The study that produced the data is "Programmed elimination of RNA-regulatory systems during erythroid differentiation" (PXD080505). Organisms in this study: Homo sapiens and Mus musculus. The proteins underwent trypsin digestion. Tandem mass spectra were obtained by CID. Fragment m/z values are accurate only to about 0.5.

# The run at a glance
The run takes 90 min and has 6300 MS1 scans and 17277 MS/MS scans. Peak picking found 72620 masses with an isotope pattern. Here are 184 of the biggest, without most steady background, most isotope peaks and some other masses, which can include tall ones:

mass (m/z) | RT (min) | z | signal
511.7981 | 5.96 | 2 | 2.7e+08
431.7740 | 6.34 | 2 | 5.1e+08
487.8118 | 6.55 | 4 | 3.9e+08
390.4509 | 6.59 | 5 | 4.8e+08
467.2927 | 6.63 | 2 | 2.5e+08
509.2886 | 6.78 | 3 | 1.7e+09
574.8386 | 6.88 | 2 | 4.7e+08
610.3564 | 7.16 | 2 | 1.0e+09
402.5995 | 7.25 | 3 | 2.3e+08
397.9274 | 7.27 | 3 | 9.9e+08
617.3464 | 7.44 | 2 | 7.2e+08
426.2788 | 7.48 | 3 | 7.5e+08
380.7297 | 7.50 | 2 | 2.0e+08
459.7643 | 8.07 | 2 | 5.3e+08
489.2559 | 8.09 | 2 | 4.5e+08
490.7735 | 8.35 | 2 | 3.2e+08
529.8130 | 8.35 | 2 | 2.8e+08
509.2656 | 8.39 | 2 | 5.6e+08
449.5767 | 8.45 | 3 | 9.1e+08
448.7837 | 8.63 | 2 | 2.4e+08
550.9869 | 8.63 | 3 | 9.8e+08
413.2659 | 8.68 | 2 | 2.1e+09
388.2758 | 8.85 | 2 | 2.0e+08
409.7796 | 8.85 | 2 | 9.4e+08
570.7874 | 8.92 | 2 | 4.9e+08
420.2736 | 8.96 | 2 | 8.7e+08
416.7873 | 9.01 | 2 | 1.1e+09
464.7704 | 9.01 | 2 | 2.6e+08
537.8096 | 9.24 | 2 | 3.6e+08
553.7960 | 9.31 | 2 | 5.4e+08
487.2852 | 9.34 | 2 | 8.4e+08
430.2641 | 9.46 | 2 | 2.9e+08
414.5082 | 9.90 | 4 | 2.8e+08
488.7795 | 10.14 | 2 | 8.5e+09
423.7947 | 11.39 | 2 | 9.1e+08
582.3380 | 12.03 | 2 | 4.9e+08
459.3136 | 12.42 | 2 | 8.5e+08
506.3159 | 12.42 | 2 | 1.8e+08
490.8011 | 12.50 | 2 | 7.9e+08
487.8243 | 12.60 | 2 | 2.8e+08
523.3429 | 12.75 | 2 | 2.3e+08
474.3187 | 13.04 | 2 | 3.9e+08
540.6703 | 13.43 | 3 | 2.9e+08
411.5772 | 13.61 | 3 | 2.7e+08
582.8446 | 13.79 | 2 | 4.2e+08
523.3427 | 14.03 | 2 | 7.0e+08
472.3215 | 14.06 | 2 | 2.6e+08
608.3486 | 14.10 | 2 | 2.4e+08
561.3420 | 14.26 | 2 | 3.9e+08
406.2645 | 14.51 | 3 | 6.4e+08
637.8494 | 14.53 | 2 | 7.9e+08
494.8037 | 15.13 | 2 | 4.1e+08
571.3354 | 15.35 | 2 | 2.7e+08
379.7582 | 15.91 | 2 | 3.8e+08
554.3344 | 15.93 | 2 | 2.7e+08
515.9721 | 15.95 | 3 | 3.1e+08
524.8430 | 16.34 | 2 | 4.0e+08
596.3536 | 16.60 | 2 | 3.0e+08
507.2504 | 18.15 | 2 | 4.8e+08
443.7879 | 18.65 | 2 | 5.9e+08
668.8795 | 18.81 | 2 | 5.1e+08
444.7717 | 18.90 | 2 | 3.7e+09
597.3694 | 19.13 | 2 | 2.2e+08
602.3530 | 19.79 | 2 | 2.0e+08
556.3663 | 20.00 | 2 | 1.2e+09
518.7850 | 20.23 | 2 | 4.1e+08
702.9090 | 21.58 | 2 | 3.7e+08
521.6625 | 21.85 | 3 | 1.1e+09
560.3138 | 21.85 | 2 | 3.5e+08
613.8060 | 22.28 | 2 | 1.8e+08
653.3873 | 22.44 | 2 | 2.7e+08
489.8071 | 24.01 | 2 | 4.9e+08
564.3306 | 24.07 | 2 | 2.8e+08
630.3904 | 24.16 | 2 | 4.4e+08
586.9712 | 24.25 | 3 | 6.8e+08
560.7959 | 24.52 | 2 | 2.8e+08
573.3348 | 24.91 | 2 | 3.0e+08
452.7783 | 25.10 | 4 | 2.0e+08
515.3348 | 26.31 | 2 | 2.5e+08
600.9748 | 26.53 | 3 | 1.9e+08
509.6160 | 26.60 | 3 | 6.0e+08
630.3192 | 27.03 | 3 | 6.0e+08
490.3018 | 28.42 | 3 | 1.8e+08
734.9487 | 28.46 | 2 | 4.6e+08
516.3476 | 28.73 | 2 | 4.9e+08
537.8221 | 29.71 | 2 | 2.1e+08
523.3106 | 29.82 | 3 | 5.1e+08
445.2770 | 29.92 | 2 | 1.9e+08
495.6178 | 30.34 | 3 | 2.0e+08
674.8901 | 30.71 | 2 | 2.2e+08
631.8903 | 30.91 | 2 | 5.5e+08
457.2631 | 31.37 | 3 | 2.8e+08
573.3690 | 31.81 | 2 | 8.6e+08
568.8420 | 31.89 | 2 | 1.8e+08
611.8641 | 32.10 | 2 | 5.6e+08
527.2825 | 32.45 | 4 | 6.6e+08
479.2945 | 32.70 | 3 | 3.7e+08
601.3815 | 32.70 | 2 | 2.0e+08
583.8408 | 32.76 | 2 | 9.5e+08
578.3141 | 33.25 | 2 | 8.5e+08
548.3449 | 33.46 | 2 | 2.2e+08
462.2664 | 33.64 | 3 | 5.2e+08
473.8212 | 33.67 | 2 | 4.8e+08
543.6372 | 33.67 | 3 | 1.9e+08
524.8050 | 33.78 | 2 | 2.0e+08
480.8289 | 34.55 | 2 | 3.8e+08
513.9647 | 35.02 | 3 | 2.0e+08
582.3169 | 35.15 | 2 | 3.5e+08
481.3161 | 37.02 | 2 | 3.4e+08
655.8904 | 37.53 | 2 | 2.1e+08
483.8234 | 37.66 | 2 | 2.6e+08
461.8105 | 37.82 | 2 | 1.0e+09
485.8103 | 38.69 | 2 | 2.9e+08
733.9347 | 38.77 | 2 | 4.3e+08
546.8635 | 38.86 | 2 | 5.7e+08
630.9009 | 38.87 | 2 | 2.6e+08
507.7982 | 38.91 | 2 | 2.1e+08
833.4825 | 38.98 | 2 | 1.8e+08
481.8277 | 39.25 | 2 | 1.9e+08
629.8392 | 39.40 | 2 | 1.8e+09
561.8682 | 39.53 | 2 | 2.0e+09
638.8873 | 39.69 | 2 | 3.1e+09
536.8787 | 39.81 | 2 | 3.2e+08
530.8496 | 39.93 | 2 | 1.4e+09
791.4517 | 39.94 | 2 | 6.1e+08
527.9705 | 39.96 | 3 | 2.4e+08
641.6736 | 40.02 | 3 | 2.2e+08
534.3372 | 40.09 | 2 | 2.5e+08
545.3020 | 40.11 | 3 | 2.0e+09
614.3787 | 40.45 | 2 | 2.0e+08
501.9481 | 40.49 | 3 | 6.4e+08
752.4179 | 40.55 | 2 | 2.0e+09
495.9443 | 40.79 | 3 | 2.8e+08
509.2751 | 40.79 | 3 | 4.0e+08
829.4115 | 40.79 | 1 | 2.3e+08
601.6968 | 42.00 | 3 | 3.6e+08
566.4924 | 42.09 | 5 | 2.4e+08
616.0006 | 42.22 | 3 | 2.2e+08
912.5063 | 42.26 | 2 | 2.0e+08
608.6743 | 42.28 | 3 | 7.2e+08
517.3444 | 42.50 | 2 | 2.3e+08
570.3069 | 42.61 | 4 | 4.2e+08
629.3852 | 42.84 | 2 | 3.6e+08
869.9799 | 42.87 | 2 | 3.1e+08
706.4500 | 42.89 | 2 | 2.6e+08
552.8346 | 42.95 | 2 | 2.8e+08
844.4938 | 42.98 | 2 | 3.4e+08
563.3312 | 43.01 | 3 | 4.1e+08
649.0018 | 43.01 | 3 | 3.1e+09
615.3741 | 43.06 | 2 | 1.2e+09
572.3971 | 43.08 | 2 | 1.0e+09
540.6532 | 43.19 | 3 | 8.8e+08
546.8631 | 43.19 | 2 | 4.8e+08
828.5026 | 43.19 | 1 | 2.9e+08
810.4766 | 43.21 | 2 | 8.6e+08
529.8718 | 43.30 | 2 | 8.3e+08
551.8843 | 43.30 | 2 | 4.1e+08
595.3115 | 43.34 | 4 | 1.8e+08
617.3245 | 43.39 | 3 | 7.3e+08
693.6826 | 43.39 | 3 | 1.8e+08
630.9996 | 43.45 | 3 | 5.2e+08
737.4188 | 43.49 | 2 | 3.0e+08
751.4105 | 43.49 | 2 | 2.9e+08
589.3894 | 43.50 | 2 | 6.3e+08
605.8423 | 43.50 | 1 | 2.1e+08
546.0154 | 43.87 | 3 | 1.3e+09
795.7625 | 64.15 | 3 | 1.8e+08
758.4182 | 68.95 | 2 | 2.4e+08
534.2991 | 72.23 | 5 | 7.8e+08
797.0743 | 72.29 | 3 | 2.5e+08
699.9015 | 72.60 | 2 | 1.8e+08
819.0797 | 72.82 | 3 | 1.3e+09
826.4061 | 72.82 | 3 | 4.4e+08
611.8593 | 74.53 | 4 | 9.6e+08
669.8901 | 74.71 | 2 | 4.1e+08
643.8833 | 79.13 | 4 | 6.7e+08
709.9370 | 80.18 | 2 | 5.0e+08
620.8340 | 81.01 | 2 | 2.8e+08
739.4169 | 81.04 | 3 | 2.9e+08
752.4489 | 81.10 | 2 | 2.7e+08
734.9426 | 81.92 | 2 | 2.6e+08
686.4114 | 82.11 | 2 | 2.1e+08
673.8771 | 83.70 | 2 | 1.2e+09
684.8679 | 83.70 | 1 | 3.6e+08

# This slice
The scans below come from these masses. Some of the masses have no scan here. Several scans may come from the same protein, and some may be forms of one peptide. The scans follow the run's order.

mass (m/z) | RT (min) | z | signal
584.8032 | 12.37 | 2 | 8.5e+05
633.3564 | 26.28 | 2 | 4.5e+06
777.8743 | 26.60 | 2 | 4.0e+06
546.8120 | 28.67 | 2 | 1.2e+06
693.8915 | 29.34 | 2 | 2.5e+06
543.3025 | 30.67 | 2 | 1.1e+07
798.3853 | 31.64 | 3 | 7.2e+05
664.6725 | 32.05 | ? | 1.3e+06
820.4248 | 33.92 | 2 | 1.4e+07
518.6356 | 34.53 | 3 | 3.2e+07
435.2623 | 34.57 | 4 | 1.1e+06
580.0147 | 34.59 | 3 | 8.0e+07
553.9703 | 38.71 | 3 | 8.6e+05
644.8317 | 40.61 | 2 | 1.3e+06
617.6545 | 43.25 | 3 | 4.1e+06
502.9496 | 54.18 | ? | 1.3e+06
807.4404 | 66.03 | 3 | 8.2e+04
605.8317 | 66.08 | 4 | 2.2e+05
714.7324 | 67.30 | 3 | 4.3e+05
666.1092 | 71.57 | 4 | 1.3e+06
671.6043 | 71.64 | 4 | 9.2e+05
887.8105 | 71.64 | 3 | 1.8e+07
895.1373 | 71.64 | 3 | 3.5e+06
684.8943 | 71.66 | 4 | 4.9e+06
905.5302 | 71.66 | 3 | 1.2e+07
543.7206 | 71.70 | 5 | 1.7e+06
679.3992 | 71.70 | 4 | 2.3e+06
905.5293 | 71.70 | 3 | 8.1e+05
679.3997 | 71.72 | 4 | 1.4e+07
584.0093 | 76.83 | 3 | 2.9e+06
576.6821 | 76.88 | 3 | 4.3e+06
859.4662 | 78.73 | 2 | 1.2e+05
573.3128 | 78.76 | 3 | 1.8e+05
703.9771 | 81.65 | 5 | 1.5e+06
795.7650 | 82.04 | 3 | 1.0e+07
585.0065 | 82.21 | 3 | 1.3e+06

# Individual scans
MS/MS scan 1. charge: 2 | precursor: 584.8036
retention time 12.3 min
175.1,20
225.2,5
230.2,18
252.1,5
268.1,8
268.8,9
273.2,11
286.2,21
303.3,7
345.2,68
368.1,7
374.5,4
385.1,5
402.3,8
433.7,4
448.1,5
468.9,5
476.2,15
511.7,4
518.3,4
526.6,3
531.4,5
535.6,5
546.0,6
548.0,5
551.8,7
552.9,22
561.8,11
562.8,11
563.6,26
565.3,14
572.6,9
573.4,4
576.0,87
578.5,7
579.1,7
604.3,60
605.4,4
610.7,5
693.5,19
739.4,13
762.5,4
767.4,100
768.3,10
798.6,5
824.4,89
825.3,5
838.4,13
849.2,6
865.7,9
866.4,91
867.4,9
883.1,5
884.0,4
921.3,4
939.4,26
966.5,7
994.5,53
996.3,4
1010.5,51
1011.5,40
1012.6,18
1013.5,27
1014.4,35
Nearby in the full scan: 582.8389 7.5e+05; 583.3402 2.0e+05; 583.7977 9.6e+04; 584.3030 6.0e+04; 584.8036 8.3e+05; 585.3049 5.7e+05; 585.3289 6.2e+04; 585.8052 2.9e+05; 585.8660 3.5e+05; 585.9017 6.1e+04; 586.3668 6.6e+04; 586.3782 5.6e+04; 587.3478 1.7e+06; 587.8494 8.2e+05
Top candidate: [TMT6plex]-DMQYVQR (99%)
Source protein: Cytoplasmic 60S subunit biogenesis factor ZNF622 (Znf622, Q91VY9)
Interpreted peaks: 175.1: y1, 303.3: y2, 402.3: y3, 565.3: y4, 693.5: y5, 824.4: y6, 345.2: b1, 476.2: b2, 604.3: b3, 767.4: b4, 866.4: b5, 994.5: b6, 286.2: y2-NH3, 448.1: a2, 739.4: a4, 838.4: a5, 966.5: a6, 576.0: p-H2O++, 605.4: b3 13C, 768.3: b4 13C, 825.3: y6 13C, 867.4: b5 13C

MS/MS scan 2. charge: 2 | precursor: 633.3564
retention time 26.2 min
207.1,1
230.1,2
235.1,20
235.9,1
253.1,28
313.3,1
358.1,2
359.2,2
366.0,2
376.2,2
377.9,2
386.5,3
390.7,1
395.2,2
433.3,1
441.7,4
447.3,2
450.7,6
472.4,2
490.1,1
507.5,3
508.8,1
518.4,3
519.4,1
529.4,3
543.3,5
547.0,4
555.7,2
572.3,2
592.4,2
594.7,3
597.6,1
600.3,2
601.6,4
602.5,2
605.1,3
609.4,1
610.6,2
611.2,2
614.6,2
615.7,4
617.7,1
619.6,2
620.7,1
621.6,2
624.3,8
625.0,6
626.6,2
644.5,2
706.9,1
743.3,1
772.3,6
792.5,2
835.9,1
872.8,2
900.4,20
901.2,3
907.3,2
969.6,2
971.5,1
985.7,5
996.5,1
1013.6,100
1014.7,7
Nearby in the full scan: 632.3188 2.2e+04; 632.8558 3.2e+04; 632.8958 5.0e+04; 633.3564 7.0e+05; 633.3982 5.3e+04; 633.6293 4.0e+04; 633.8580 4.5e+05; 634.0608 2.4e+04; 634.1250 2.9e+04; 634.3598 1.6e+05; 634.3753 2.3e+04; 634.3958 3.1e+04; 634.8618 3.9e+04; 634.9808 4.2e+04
Top candidate: [TMT6plex]-ELATQQLPH (99%)
Source protein: Protein S100-A13 (S100a13, P97352)
Interpreted peaks: 253.1: y2, 359.2: b1, 543.3: b3, 772.3: b5, 900.4: b6, 1013.6: b7, 235.1: y2-H2O, 624.3: p-H2O++, 1014.7: b7 13C

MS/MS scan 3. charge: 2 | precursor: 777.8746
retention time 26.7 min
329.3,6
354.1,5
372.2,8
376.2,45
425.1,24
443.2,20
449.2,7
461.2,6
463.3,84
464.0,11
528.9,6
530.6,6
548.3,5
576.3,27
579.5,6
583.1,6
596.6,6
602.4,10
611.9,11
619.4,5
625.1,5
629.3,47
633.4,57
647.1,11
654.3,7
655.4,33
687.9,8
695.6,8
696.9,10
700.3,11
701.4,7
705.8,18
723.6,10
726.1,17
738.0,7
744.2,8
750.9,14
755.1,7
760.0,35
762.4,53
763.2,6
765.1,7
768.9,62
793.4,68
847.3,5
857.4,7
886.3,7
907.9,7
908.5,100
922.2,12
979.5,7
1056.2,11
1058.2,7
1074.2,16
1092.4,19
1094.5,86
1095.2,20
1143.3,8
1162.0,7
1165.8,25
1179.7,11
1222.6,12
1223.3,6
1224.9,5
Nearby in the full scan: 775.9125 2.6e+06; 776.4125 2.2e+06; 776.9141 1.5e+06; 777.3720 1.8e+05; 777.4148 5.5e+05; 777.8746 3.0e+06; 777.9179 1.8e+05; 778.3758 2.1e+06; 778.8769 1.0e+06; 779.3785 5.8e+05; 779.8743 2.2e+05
Top candidate: SGTSGAWDC[Carbamidomethyl]GLSK[TMT6plex] (99%)
Source protein: Docking protein 1 (Dok1, P97465)
Interpreted peaks: 376.2: y1, 463.3: y2, 576.3: y3, 633.4: y4, 793.4: y5, 908.5: y6, 1094.5: y7, 1222.6: y9, 611.9: y9++, 655.4: y10++, 705.8: y11++, 461.2: b6, 762.4: b8, 922.2: b9, 1092.4: b11, 696.9: y11-H2O++, 372.2: b5-H2O, 443.2: b6-H2O, 629.3: b7-H2O, 744.2: b8-H2O, 768.9: p-H2O++, 763.2: b8 13C

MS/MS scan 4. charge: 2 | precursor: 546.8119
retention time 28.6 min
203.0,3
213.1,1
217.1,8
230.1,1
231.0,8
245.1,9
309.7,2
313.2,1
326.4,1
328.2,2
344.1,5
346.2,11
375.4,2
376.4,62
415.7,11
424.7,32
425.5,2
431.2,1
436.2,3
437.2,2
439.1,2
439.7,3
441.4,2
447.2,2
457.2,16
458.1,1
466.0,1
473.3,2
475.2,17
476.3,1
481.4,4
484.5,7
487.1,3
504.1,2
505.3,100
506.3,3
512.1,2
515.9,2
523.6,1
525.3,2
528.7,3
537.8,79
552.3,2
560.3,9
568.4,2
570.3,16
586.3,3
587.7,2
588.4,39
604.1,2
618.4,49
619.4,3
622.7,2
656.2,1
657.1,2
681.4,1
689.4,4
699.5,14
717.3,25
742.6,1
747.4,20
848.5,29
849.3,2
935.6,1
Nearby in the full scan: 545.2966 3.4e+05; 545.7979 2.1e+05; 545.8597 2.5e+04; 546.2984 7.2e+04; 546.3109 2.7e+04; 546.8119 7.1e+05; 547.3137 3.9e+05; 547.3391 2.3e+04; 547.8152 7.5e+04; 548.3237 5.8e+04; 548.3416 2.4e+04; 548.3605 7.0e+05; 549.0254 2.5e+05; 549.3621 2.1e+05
Top candidate: MLTELEK[TMT6plex] (99%)
Source protein: Protein S100-A8 (S100A8, P05109, Homo sapiens)
Interpreted peaks: 376.4: y1, 505.3: y2, 618.4: y3, 747.4: y4, 848.5: y5, 424.7: y5++, 481.4: y6++, 245.1: b2, 346.2: b3, 475.2: b4, 588.4: b5, 717.3: b6, 415.7: y5-H2O++, 457.2: b4-H2O, 570.3: b5-H2O, 217.1: a2, 560.3: a5, 689.4: a6, 537.8: p-H2O++, 458.1: b4-H2O 13C, 476.3: b4 13C, 506.3: y2 13C, 619.4: y3 13C, 849.3: y5 13C

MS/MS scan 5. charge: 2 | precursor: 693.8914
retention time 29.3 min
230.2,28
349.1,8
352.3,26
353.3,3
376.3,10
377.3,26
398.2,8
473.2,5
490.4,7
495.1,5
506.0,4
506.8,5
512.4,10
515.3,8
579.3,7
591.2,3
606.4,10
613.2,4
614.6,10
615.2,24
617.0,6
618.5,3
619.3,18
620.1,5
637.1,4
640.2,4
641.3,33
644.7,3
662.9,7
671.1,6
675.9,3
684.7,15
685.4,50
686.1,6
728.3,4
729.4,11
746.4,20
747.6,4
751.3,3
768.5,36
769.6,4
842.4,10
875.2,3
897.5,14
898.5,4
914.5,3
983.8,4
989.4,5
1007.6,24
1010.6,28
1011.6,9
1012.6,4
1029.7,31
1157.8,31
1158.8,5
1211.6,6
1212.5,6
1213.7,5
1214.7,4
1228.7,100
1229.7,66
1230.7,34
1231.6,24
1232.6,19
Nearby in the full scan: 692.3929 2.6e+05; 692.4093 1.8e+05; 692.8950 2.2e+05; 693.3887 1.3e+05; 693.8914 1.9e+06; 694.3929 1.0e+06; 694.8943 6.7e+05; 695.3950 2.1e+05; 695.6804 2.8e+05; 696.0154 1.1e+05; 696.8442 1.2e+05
Top candidate: unknown

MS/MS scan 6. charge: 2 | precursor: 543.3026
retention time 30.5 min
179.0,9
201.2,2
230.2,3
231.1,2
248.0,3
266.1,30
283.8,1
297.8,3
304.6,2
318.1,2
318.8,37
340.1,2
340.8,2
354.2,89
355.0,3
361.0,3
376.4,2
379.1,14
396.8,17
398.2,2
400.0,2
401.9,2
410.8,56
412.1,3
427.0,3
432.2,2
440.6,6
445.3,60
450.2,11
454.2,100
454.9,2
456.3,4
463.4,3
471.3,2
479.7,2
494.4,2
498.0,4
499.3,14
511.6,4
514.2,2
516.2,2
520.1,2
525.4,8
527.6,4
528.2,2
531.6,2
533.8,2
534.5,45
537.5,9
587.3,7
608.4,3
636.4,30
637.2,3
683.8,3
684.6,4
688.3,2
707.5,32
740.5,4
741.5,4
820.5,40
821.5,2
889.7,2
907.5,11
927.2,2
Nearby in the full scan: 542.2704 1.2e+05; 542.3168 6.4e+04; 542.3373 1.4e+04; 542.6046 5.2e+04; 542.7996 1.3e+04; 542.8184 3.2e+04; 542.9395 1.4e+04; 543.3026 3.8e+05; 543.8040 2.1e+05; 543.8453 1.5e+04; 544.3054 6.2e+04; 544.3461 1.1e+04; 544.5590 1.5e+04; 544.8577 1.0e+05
Top candidate: [TMT6plex]-LGVHALSC[Carbamidomethyl] (99%)
Source protein: L-lactate dehydrogenase A chain (Ldha, P06151)
Interpreted peaks: 179.0: y1, 266.1: y2, 379.1: y3, 450.2: y4, 587.3: y5, 499.3: b3, 636.4: b4, 318.8: b4++, 707.5: b5, 354.2: b5++, 820.5: b6, 410.8: b6++, 907.5: b7, 454.2: b7++, 248.0: y2-H2O, 432.2: y4-H2O, 471.3: a3, 534.5: p-H2O++, 821.5: b6 13C

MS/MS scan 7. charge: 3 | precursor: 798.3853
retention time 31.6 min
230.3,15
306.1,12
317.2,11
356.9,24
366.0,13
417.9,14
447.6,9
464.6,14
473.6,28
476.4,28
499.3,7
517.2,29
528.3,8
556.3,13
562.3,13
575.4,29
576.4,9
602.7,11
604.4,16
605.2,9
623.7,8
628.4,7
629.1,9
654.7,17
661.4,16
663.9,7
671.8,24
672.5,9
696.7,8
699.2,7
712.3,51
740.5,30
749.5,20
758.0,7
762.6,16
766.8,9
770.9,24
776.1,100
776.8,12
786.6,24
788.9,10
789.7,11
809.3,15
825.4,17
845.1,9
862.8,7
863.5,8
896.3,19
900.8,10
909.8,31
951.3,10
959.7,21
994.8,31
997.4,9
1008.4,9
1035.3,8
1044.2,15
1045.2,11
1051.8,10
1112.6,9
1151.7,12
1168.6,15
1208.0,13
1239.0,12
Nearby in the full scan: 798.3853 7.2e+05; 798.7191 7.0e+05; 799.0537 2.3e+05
Top candidate: [TMT6plex]-GC[Carbamidomethyl]DVDSTSSSGNTALHVAVMR (99%)
Source protein: 85/88 kDa calcium-independent phospholipase A2 (Pla2g6, P97819)
Interpreted peaks: 306.1: y2, 476.4: y4, 575.4: y5, 712.3: y6, 356.9: y6++, 825.4: y7, 896.3: y8, 997.4: y9, 499.3: y9++, 556.3: y10++, 1168.6: y11, 628.4: y12++, 671.8: y13++, 809.3: y16++, 562.3: b3, 661.4: b4, 863.5: b6, 699.2: b12++, 749.5: b13++, 909.8: b16++, 959.7: b17++, 994.8: b18++, 604.4: b10-H2O++, 740.5: b13-H2O++, 776.1: b14-H2O++ or b5, 576.4: y5 13C

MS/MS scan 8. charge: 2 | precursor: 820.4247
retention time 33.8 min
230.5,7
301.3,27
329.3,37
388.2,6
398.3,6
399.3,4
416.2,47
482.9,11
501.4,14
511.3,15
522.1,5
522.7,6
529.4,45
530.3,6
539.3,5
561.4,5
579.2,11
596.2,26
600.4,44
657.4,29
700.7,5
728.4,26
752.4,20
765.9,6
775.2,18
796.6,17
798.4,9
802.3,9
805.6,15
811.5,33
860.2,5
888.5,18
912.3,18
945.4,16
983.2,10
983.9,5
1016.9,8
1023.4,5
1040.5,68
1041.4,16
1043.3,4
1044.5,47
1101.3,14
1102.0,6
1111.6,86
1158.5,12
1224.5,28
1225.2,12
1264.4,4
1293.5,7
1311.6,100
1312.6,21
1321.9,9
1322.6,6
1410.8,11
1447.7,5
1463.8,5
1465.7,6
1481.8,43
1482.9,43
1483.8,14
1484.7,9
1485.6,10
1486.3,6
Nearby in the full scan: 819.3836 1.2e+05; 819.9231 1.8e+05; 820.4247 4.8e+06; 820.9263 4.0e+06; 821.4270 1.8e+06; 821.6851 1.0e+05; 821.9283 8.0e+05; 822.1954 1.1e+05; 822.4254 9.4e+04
Top candidate: [TMT6plex]-VSLAGAC[Carbamidomethyl]GVGGYGSR (99%)
Source protein: Keratin, type II cytoskeletal 5 (KRT5, P13647, Homo sapiens) (or a close relative), a common contaminant
Interpreted peaks: 539.3: y5, 596.2: y6, 752.4: y8, 912.3: y9, 1040.5: y11, 1111.6: y12, 1224.5: y13, 1311.6: y14, 329.3: b1, 416.2: b2, 529.4: b3, 600.4: b4, 657.4: b5, 728.4: b6, 888.5: b7, 945.4: b8, 1044.5: b9, 1158.5: b11, 1465.7: b14, 579.2: y6-NH3, 1023.4: y11-NH3, 1293.5: y14-H2O, 398.3: b2-H2O, 511.3: b3-H2O, 1447.7: b14-H2O, 301.3: a1, 388.2: a2, 501.4: a3, 811.5: p-H2O++, 530.3: b3 13C, 1041.4: y11 13C, 1312.6: y14 13C

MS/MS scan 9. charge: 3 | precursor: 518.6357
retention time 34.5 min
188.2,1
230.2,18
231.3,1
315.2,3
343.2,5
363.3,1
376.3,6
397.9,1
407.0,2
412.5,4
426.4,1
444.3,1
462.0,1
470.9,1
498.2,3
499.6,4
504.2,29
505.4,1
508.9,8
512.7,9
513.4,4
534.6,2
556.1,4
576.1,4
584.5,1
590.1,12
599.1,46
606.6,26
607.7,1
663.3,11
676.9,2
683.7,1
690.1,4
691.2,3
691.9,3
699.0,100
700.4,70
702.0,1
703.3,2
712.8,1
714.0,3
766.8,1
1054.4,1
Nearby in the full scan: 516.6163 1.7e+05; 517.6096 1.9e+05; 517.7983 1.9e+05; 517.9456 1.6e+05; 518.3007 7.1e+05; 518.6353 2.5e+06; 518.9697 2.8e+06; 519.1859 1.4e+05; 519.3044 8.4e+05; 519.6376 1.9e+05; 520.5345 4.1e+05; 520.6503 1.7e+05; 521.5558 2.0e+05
Top candidate: [TMT6plex]-ITIGQSPTEK[TMT6plex] + a sodium ion in place of a proton (+21.982 Da) (site open) (40%); alternatively anything else (60%)
Source protein: C-1-tetrahydrofolate synthase, cytoplasmic (Mthfd1, Q922D8), if the peptide is right
Interpreted peaks: 376.3: y1, 499.6: y7++, 556.1: y8++, 606.6: y9++, 343.2: b1, 590.1: b9++, 315.2: a1, 512.7: p-H2O+++

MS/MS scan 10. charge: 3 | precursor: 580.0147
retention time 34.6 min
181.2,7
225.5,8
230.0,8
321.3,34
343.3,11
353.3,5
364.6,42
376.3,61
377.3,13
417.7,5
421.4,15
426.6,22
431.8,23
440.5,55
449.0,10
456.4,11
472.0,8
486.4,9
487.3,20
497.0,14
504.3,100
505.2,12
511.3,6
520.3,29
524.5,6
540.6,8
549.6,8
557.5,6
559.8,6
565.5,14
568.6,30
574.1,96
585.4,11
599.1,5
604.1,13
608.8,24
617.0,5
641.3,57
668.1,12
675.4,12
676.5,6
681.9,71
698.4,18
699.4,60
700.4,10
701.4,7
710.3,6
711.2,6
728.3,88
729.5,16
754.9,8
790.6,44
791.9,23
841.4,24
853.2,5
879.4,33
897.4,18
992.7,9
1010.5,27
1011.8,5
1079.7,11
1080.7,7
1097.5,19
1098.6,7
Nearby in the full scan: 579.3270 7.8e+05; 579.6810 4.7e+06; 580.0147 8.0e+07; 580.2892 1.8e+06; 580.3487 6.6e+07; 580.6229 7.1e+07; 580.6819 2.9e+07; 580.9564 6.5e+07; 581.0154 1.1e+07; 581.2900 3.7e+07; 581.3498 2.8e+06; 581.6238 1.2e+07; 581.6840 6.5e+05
Top candidate: [TMT6plex]-LLENPTISHQK[TMT6plex] (99%)
Source protein: Condensin complex subunit 1 (Ncapd2, Q8K2Z4)
Interpreted peaks: 376.3: y1, 504.3: y2, 641.3: y3, 321.3: y3++, 728.3: y4, 364.6: y4++, 841.4: y5, 421.4: y5++, 472.0: y6++, 520.3: y7++, 698.4: y10++, 343.3: b1, 456.4: b2, 585.4: b3, 699.4: b4, 897.4: b6, 1010.5: b7, 1097.5: b8, 681.9: b10++, 487.3: y2-NH3, 511.3: y7-H2O++, 440.5: b6-H2O++, 497.0: b7-H2O++, 608.8: b9-H2O++, 557.5: a3, 574.1: p-H2O+++, 377.3: y1 13C, 505.2: y2 13C, 700.4: b4 13C, 729.5: y4 13C, 1098.6: b8 13C

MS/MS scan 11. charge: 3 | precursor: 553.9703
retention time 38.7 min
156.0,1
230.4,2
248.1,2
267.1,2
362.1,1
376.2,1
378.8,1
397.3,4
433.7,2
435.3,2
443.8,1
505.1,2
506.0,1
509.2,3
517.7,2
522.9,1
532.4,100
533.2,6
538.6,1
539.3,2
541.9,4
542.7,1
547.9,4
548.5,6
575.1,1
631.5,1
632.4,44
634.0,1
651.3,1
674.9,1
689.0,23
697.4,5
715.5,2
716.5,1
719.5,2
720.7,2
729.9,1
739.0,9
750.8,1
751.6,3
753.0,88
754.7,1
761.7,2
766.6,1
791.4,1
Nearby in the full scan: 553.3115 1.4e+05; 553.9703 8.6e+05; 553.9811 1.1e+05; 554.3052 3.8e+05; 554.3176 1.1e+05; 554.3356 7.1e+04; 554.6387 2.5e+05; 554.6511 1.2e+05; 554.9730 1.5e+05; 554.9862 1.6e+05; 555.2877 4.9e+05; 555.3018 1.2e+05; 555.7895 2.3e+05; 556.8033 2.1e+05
Top candidate: [TMT6plex]-LK[TMT6plex]GEMMDLQH (99%)
Source protein: L-lactate dehydrogenase A chain (Ldha, P06151) (or a close relative)
Interpreted peaks: 397.3: y3, 509.2: b5++, 632.4: b7++, 689.0: b8++, 753.0: b9++

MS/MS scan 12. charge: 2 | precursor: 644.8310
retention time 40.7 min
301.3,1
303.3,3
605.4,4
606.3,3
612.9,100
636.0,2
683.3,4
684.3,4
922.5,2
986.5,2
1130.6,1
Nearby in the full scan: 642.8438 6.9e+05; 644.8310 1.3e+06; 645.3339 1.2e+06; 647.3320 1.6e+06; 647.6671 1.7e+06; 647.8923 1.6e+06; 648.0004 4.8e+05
Top candidate: [TMT6plex]-VM[Oxidation]FSFEAGR (60%); alternatively anything else (40%)
Source protein: Docking protein 1 (Dok1, P97465), if the peptide is right
Interpreted peaks: 303.3: y3, 986.5: b6, 605.4: b3-H2O, 301.3: a1

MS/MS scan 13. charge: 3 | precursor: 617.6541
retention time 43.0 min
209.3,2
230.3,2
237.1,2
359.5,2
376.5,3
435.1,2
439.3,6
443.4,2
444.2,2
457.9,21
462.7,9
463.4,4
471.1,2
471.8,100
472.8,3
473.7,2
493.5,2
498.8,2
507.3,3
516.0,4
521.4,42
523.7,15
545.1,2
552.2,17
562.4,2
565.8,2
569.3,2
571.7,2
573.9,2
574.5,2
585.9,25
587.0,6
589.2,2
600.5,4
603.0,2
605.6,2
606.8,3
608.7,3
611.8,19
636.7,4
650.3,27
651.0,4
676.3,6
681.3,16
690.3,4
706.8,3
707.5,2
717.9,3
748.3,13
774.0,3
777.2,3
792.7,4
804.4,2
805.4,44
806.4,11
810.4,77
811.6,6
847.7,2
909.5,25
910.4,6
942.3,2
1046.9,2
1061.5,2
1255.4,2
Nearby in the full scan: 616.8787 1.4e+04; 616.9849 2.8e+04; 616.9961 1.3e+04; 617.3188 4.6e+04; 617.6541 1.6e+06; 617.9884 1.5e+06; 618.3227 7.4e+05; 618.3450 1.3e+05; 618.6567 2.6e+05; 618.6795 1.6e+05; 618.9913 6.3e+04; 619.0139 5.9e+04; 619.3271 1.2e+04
Top candidate: [TMT6plex]-ELFGEHVEEITYR (99%)
Source protein: Nuclear prelamin A recognition factor (Narf, Q9CYQ7)
Interpreted peaks: 439.3: y3, 552.2: y4, 681.3: y5, 810.4: y6, 909.5: y7, 523.7: y8++, 690.3: y11++, 676.3: b4, 805.4: b5, 471.8: b6++, 521.4: b7++, 585.9: b8++, 650.3: b9++, 706.8: b10++, 462.7: b6-H2O++, 748.3: b11-H2O++, 611.8: p-H2O+++, 806.4: b5 13C, 910.4: y7 13C

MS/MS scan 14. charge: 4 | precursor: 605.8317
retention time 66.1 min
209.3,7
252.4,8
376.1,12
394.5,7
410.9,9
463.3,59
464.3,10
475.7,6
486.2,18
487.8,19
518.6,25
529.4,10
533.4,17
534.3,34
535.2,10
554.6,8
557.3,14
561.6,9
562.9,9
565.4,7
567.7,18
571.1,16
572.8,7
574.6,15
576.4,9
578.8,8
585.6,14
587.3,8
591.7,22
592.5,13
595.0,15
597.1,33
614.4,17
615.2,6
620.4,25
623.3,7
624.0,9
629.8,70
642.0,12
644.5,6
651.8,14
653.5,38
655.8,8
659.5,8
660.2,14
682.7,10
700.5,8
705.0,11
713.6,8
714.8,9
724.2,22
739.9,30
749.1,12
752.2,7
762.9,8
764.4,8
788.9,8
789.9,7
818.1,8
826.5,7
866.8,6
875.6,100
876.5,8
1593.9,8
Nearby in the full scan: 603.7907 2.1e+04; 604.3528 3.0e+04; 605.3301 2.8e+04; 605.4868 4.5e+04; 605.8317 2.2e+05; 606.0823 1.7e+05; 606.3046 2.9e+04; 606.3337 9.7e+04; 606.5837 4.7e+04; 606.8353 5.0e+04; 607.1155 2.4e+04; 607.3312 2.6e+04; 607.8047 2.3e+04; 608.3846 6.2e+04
Top candidate: [TMT6plex]-QQQFNVQALVAVGDHASK[TMT6plex] and a sodium ion in place of a proton (+21.982 Da), position not fixed by the fragments (90%)
Source protein: Aspartate--tRNA ligase, cytoplasmic (Dars1, Q922B2)
Interpreted peaks: 376.1: y1, 463.3: y2, 534.3: y3, 567.7: y9++, 660.2: y11++, 724.2: y12++, 486.2: b2, 614.4: b3, 487.8: b6++, 587.3: b8++, 764.4: y13-H2O++, 597.1: y15-H2O+++ or b3-NH3, 653.5: y4-H2O or b16+++, 875.6: b14++ or b5, 464.3: y2 13C, 535.2: y3 13C, 615.2: b3 13C

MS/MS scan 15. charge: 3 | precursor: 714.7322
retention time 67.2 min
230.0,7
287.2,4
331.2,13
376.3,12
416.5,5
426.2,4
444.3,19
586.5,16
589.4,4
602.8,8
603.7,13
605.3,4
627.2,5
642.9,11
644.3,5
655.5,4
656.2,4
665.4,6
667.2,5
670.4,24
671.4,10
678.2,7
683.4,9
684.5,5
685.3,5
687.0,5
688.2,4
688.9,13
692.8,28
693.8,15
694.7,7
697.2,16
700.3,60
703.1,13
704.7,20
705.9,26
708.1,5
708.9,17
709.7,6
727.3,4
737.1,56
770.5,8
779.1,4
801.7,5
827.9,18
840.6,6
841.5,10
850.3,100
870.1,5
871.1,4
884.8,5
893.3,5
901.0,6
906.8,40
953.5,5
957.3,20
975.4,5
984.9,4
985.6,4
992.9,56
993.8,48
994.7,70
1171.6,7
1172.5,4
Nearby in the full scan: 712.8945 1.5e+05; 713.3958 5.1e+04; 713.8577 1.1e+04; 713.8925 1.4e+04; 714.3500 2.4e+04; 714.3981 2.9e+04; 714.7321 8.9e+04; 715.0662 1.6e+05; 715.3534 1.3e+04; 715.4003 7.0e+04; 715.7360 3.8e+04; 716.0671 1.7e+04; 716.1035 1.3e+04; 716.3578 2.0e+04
Top candidate: no peptide assigned

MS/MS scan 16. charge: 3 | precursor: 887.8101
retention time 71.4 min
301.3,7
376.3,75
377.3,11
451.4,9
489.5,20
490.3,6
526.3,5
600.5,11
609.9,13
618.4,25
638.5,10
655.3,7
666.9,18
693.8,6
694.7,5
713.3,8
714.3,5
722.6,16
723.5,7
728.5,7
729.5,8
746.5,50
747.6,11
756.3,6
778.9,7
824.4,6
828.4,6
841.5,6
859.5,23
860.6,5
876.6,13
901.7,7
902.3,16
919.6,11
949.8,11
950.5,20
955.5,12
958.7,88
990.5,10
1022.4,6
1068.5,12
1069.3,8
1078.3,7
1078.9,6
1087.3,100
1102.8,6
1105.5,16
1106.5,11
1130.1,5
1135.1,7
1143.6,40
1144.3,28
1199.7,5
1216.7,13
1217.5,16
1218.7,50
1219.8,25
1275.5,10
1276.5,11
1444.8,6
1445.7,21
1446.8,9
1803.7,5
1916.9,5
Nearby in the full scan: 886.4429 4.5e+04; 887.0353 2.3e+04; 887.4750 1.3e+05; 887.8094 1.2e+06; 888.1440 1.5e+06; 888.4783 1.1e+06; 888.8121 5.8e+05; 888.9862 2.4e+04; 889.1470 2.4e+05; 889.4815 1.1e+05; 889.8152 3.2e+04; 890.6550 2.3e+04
Top candidate: [TMT6plex]-APQETYADIGGLDNQIQEIK[TMT6plex] (99%)
Source protein: 26S proteasome regulatory subunit 4 (Psmc1, P62192)
Interpreted peaks: 376.3: y1, 489.5: y2, 618.4: y3, 746.5: y4, 859.5: y5, 1216.7: y8, 693.8: y10++, 722.6: y11++, 778.9: y12++, 1068.5: y17++, 301.3: b1, 526.3: b3, 655.3: b4, 756.3: b5, 919.6: b6, 990.5: b7, 1105.5: b8, 1218.7: b9, 609.9: b9++, 1275.5: b10, 638.5: b10++, 666.9: b11++, 1445.7: b12, 902.3: b15++, 958.7: b16++, 1022.4: b17++, 1087.3: b18++, 1143.6: b19++, 600.5: y3-H2O, 729.5: y4-NH3, 841.5: y5-H2O, 1199.7: y8-NH3, 713.3: y11-H2O++, 377.3: y1 13C, 490.3: y2 13C, 747.6: y4 13C, 860.6: y5 13C, 1106.5: b8 13C, 1219.8: b9 13C, 1446.8: b12 13C

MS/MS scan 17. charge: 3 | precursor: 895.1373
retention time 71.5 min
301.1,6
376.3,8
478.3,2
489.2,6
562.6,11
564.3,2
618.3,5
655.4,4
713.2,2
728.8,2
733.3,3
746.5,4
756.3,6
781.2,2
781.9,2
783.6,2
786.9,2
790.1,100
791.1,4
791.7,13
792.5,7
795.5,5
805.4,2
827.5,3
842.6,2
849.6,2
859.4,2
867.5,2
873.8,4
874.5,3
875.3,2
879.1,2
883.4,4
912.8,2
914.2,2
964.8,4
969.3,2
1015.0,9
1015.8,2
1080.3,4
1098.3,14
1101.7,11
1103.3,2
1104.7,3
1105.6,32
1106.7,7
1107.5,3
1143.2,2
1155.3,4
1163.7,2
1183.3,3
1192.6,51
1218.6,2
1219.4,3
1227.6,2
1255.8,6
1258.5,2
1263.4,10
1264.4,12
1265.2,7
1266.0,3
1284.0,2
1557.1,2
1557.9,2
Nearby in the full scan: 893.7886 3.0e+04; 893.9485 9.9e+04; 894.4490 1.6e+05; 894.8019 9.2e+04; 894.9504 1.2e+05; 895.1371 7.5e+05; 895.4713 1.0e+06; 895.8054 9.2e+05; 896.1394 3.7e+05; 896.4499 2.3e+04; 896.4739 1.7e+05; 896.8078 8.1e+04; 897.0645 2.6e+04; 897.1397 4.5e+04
Compared with scan 16, this peptide measures about 21.98 Da heavier. Recurring here: scan 16's b5, b8, b9, y1, y2, y3, y4 and y5. Moved by the same mass, divided by the ion's charge: scan 16's b18++ to 1098.3, y11++ to 733.3, y12++ to 790.1.
Top candidate: [TMT6plex]-APQETYADIGGLDNQIQEIK[TMT6plex] plus a sodium ion in place of a proton (+21.982 Da), site not determined (90%)
Source protein: 26S proteasome regulatory subunit 4 (Psmc1, P62192)
Interpreted peaks: 376.3: y1, 489.2: y2, 618.3: y3, 746.5: y4, 859.4: y5, 1101.7: y7, 733.3: y11++, 790.1: y12++, 883.4: y14++, 1015.0: y16++, 1192.6: y19++, 301.1: b1, 655.4: b4, 756.3: b5, 1105.6: b8, 1218.6: b9, 791.7: b13++, 1098.3: b18++, 1106.7: b8 13C

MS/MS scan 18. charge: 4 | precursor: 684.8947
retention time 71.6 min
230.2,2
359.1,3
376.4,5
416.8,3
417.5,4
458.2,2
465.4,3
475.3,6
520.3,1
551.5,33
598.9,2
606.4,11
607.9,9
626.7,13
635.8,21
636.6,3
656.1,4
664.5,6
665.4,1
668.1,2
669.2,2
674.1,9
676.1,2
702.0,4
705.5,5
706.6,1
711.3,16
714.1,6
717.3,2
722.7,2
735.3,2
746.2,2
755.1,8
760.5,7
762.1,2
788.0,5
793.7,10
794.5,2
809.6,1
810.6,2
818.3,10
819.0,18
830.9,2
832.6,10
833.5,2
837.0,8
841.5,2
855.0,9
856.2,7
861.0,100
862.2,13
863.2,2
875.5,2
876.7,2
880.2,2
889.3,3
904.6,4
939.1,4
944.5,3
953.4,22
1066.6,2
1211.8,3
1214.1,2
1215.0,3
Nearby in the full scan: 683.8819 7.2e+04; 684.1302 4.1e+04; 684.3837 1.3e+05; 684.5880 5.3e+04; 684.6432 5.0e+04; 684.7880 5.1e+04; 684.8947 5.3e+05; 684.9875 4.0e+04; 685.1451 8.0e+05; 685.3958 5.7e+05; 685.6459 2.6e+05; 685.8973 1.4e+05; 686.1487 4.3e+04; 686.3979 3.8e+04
Top candidate: unidentified

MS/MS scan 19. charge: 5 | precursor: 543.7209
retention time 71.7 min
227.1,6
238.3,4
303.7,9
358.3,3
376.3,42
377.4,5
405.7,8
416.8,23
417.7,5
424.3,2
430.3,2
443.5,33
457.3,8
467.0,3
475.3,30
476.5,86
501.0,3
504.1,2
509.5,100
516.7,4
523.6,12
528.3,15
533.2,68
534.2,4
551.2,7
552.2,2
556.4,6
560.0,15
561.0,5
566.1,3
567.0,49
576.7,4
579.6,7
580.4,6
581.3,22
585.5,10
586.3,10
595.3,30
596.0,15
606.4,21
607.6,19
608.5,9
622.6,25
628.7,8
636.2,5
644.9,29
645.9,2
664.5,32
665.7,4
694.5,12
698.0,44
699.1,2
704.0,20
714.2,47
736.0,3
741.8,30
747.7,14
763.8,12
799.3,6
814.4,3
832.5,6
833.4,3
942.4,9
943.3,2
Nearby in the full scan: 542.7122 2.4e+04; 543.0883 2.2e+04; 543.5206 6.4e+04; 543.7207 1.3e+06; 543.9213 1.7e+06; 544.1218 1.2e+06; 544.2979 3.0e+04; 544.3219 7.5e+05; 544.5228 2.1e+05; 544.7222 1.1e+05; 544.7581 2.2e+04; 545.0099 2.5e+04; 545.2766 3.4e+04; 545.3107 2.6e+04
Top candidate: [TMT6plex]-EVNK[TMT6plex]GDILVVATGQPEMVK[TMT6plex] (99%)
Source protein: C-1-tetrahydrofolate synthase, cytoplasmic (Mthfd1, Q922D8)
Interpreted peaks: 376.3: y1, 475.3: y2, 238.3: y2++, 606.4: y3, 303.7: y3++, 832.5: y5, 416.8: y5++, 509.5: y7++, 560.0: y8++, 595.3: y9++, 644.9: y10++, 694.5: y11++, 664.5: b8++, 714.2: b9++, 763.8: b10++, 942.4: b14++, 358.3: y1-H2O, 457.3: y2-H2O, 586.3: y9-H2O++, 430.3: a2, 377.4: y1 13C, 833.4: y5 13C

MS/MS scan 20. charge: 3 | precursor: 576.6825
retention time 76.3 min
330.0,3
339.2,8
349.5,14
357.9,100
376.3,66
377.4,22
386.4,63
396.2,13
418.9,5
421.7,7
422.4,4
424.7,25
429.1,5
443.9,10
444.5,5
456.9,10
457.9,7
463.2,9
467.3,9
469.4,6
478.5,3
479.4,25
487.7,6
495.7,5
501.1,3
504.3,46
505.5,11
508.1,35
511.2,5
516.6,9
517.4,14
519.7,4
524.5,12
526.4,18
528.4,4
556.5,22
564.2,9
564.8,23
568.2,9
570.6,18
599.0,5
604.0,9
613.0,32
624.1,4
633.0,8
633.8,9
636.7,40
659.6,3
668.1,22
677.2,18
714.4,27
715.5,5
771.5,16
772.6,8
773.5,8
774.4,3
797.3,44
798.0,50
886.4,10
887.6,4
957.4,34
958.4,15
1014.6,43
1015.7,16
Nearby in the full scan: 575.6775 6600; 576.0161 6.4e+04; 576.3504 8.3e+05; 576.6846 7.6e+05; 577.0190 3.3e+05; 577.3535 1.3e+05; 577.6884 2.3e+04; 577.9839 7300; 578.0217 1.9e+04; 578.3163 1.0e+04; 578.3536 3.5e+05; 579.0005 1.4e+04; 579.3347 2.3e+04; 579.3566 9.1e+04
Top candidate: [TMT6plex]-LSDIDLAGPLQK[TMT6plex] (99%)
Source protein: Condensin complex subunit 1 (Ncapd2, Q8K2Z4)
Interpreted peaks: 376.3: y1, 504.3: y2, 714.4: y4, 357.9: y4++, 771.5: y5, 386.4: y5++, 421.7: y6++, 478.5: y7++, 773.5: b5, 886.4: b6, 443.9: b6++, 957.4: b7, 479.4: b7++, 1014.6: b8, 508.1: b8++, 556.5: b9++, 613.0: b10++, 677.2: b11++, 604.0: b10-H2O++, 668.1: b11-H2O++, 517.4: a3, 377.4: y1 13C, 505.5: y2 13C, 715.5: y4 13C, 772.6: y5 13C, 774.4: b5 13C, 958.4: b7 13C, 1015.7: b8 13C

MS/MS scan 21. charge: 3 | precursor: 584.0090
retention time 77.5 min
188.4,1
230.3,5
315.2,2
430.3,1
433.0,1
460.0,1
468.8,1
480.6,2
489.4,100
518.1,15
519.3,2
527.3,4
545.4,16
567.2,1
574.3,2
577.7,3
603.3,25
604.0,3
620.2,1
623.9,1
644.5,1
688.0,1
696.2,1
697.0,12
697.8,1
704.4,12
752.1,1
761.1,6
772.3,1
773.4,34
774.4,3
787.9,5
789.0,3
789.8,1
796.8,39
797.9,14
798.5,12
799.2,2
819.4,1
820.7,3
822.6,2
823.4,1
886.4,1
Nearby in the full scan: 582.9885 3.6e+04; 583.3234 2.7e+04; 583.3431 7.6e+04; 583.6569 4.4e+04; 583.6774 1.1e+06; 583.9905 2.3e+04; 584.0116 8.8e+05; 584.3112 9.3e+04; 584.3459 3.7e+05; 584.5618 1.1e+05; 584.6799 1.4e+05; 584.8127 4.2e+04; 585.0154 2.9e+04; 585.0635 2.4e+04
Top candidate: no confident match

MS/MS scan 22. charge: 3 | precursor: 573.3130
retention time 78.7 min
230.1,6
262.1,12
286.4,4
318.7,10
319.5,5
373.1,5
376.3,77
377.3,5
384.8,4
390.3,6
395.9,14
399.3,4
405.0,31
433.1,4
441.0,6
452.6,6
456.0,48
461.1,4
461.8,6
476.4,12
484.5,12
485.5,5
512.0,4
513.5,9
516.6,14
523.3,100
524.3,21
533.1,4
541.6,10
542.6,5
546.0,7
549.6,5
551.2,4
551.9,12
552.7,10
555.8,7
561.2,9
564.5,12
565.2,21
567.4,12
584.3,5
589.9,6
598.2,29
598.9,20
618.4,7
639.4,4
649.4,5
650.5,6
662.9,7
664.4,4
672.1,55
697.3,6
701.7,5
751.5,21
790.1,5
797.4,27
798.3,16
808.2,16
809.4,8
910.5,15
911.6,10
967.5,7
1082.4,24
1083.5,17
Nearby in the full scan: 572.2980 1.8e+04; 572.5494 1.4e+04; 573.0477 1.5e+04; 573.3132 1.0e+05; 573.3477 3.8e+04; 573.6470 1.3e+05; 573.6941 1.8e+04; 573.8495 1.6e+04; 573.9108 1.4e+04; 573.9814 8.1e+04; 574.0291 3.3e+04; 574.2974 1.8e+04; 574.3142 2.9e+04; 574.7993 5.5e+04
Top candidate: [TMT6plex]-GDFTFIGDLM[Oxidation]K[TMT6plex] (99%)
Source protein: Non-SMC condensin I complex, subunit G (Ncapg, E9PWG6)
Interpreted peaks: 376.3: y1, 523.3: y2, 262.1: y2++, 318.7: y3++, 751.5: y4, 405.0: y5++, 797.4: b5, 399.3: b5++, 910.5: b6, 456.0: b6++, 967.5: b7, 484.5: b7++, 1082.4: b8, 598.2: b9++, 672.1: b10++, 618.4: y3-H2O, 395.9: y5-H2O++, 390.3: b5-H2O++, 662.9: b10-H2O++, 567.4: p-H2O+++, 377.3: y1 13C, 524.3: y2 13C, 798.3: b5 13C, 911.6: b6 13C, 1083.5: b8 13C

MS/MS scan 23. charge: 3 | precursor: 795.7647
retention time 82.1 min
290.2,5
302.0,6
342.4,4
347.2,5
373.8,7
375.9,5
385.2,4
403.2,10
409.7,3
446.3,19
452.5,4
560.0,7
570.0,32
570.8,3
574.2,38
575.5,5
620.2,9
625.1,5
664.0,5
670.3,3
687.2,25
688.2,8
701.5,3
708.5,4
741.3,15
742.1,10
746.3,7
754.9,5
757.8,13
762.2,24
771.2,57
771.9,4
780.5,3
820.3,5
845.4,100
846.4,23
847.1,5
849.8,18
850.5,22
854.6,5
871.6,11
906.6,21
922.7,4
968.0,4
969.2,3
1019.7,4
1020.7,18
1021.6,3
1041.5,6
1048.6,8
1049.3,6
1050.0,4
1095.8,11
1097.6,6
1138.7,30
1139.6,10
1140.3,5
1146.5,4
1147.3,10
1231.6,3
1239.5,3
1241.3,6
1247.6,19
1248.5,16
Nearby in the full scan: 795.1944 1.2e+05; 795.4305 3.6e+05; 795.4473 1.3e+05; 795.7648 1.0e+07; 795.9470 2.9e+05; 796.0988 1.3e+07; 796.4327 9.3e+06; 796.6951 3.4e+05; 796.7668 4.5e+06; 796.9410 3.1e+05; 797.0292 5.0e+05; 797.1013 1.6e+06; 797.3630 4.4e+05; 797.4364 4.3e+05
Top candidate: [TMT6plex]-MQEQVPGFTPGLAILQVGDR (99%)
Source protein: C-1-tetrahydrofolate synthase, cytoplasmic (Mthfd1, Q922D8)
Interpreted peaks: 290.2: y2, 347.2: y3, 446.3: y4, 574.2: y5, 687.2: y6, 871.6: y8, 1041.5: y10, 1138.7: y11, 570.0: y11++, 620.2: y12++, 771.2: y15++, 746.3: b4, 845.4: b5, 1146.5: b8, 1247.6: b9, 701.5: b11++, 757.8: b12++, 849.8: b14++, 906.6: b15++, 1048.6: b18++, 762.2: y15-H2O++, 688.2: y6 13C, 846.4: b5 13C, 1139.6: y11 13C, 1248.5: b9 13C

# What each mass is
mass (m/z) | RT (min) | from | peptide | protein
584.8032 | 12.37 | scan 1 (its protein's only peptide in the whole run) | [TMT6plex]-DMQYVQR | Znf622 (rests on one peptide)
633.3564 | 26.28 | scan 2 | [TMT6plex]-ELATQQLPH | S100a13
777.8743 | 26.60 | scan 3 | SGTSGAWDC[Carbamidomethyl]GLSK[TMT6plex] | Dok1
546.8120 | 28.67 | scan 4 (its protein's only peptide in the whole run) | MLTELEK[TMT6plex] | S100A8 (rests on one peptide)
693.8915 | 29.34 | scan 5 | not assigned | -
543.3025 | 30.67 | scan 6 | [TMT6plex]-LGVHALSC[Carbamidomethyl] | Ldha
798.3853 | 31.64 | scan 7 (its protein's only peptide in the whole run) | [TMT6plex]-GC[Carbamidomethyl]DVDSTSSSGNTALHVAVMR | Pla2g6 (rests on one peptide)
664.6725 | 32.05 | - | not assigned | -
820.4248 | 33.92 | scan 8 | [TMT6plex]-VSLAGAC[Carbamidomethyl]GVGGYGSR | KRT5 of Homo sapiens (or a close relative), a contaminant
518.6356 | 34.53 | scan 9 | [TMT6plex]-ITIGQSPTEK[TMT6plex] with a sodium ion in place of a proton (+21.982 Da); the site is not settled (only a guess) | Mthfd1, if the peptide is right
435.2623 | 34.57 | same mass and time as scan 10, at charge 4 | [TMT6plex]-LLENPTISHQK[TMT6plex] | Ncapd2
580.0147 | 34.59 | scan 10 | [TMT6plex]-LLENPTISHQK[TMT6plex] | Ncapd2
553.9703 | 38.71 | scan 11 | [TMT6plex]-LK[TMT6plex]GEMMDLQH | Ldha (or a close relative)
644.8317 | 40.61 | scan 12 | [TMT6plex]-VM[Oxidation]FSFEAGR (uncertain) | Dok1, if the peptide is right
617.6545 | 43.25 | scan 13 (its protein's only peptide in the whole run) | [TMT6plex]-ELFGEHVEEITYR | Narf (rests on one peptide)
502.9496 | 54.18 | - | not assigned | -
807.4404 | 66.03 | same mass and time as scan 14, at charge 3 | [TMT6plex]-QQQFNVQALVAVGDHASK[TMT6plex] + a sodium ion in place of a proton (+21.982 Da) (site open) | Dars1
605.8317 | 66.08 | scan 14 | [TMT6plex]-QQQFNVQALVAVGDHASK[TMT6plex] plus a sodium ion in place of a proton (+21.982 Da), site not determined | Dars1
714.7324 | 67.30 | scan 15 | not assigned | -
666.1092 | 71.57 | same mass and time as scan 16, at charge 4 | [TMT6plex]-APQETYADIGGLDNQIQEIK[TMT6plex] | Psmc1
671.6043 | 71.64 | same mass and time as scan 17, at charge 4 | [TMT6plex]-APQETYADIGGLDNQIQEIK[TMT6plex] + a sodium ion in place of a proton (+21.982 Da) (site open) | Psmc1
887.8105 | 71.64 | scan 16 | [TMT6plex]-APQETYADIGGLDNQIQEIK[TMT6plex] | Psmc1
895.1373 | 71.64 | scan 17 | [TMT6plex]-APQETYADIGGLDNQIQEIK[TMT6plex] with a sodium ion in place of a proton (+21.982 Da); the site is not settled | Psmc1
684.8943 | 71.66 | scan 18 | not assigned | -
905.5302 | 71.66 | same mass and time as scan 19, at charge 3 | [TMT6plex]-EVNK[TMT6plex]GDILVVATGQPEMVK[TMT6plex] | Mthfd1
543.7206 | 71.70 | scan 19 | [TMT6plex]-EVNK[TMT6plex]GDILVVATGQPEMVK[TMT6plex] | Mthfd1
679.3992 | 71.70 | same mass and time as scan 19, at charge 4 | [TMT6plex]-EVNK[TMT6plex]GDILVVATGQPEMVK[TMT6plex] | Mthfd1
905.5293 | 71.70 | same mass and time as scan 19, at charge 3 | [TMT6plex]-EVNK[TMT6plex]GDILVVATGQPEMVK[TMT6plex] | Mthfd1
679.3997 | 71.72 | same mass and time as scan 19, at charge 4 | [TMT6plex]-EVNK[TMT6plex]GDILVVATGQPEMVK[TMT6plex] | Mthfd1
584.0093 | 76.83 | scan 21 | not assigned | -
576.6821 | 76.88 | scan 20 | [TMT6plex]-LSDIDLAGPLQK[TMT6plex] | Ncapd2
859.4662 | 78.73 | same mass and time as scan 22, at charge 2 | [TMT6plex]-GDFTFIGDLM[Oxidation]K[TMT6plex] | Ncapg
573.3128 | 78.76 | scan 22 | [TMT6plex]-GDFTFIGDLM[Oxidation]K[TMT6plex] | Ncapg
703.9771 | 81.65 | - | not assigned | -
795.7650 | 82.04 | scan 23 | [TMT6plex]-MQEQVPGFTPGLAILQVGDR | Mthfd1
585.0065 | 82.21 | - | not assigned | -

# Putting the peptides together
- Scans 6 and 11: 2 peptides of L-lactate dehydrogenase A chain (Ldha, P06151). These scans cover residues 58-67 and 178-185 of its 332 residues. 1 of the peptides could also come from a close relative.
- Scans 10 and 20: 2 peptides of Condensin complex subunit 1 (Ncapd2, Q8K2Z4). These scans cover residues 205-215 and 441-452 of its 1392 residues.
- Scans 19 and 23: 2 peptides of C-1-tetrahydrofolate synthase, cytoplasmic (Mthfd1, Q922D8). These scans cover residues 27-46 and 205-223 of its 935 residues. Scan 9 may belong here too.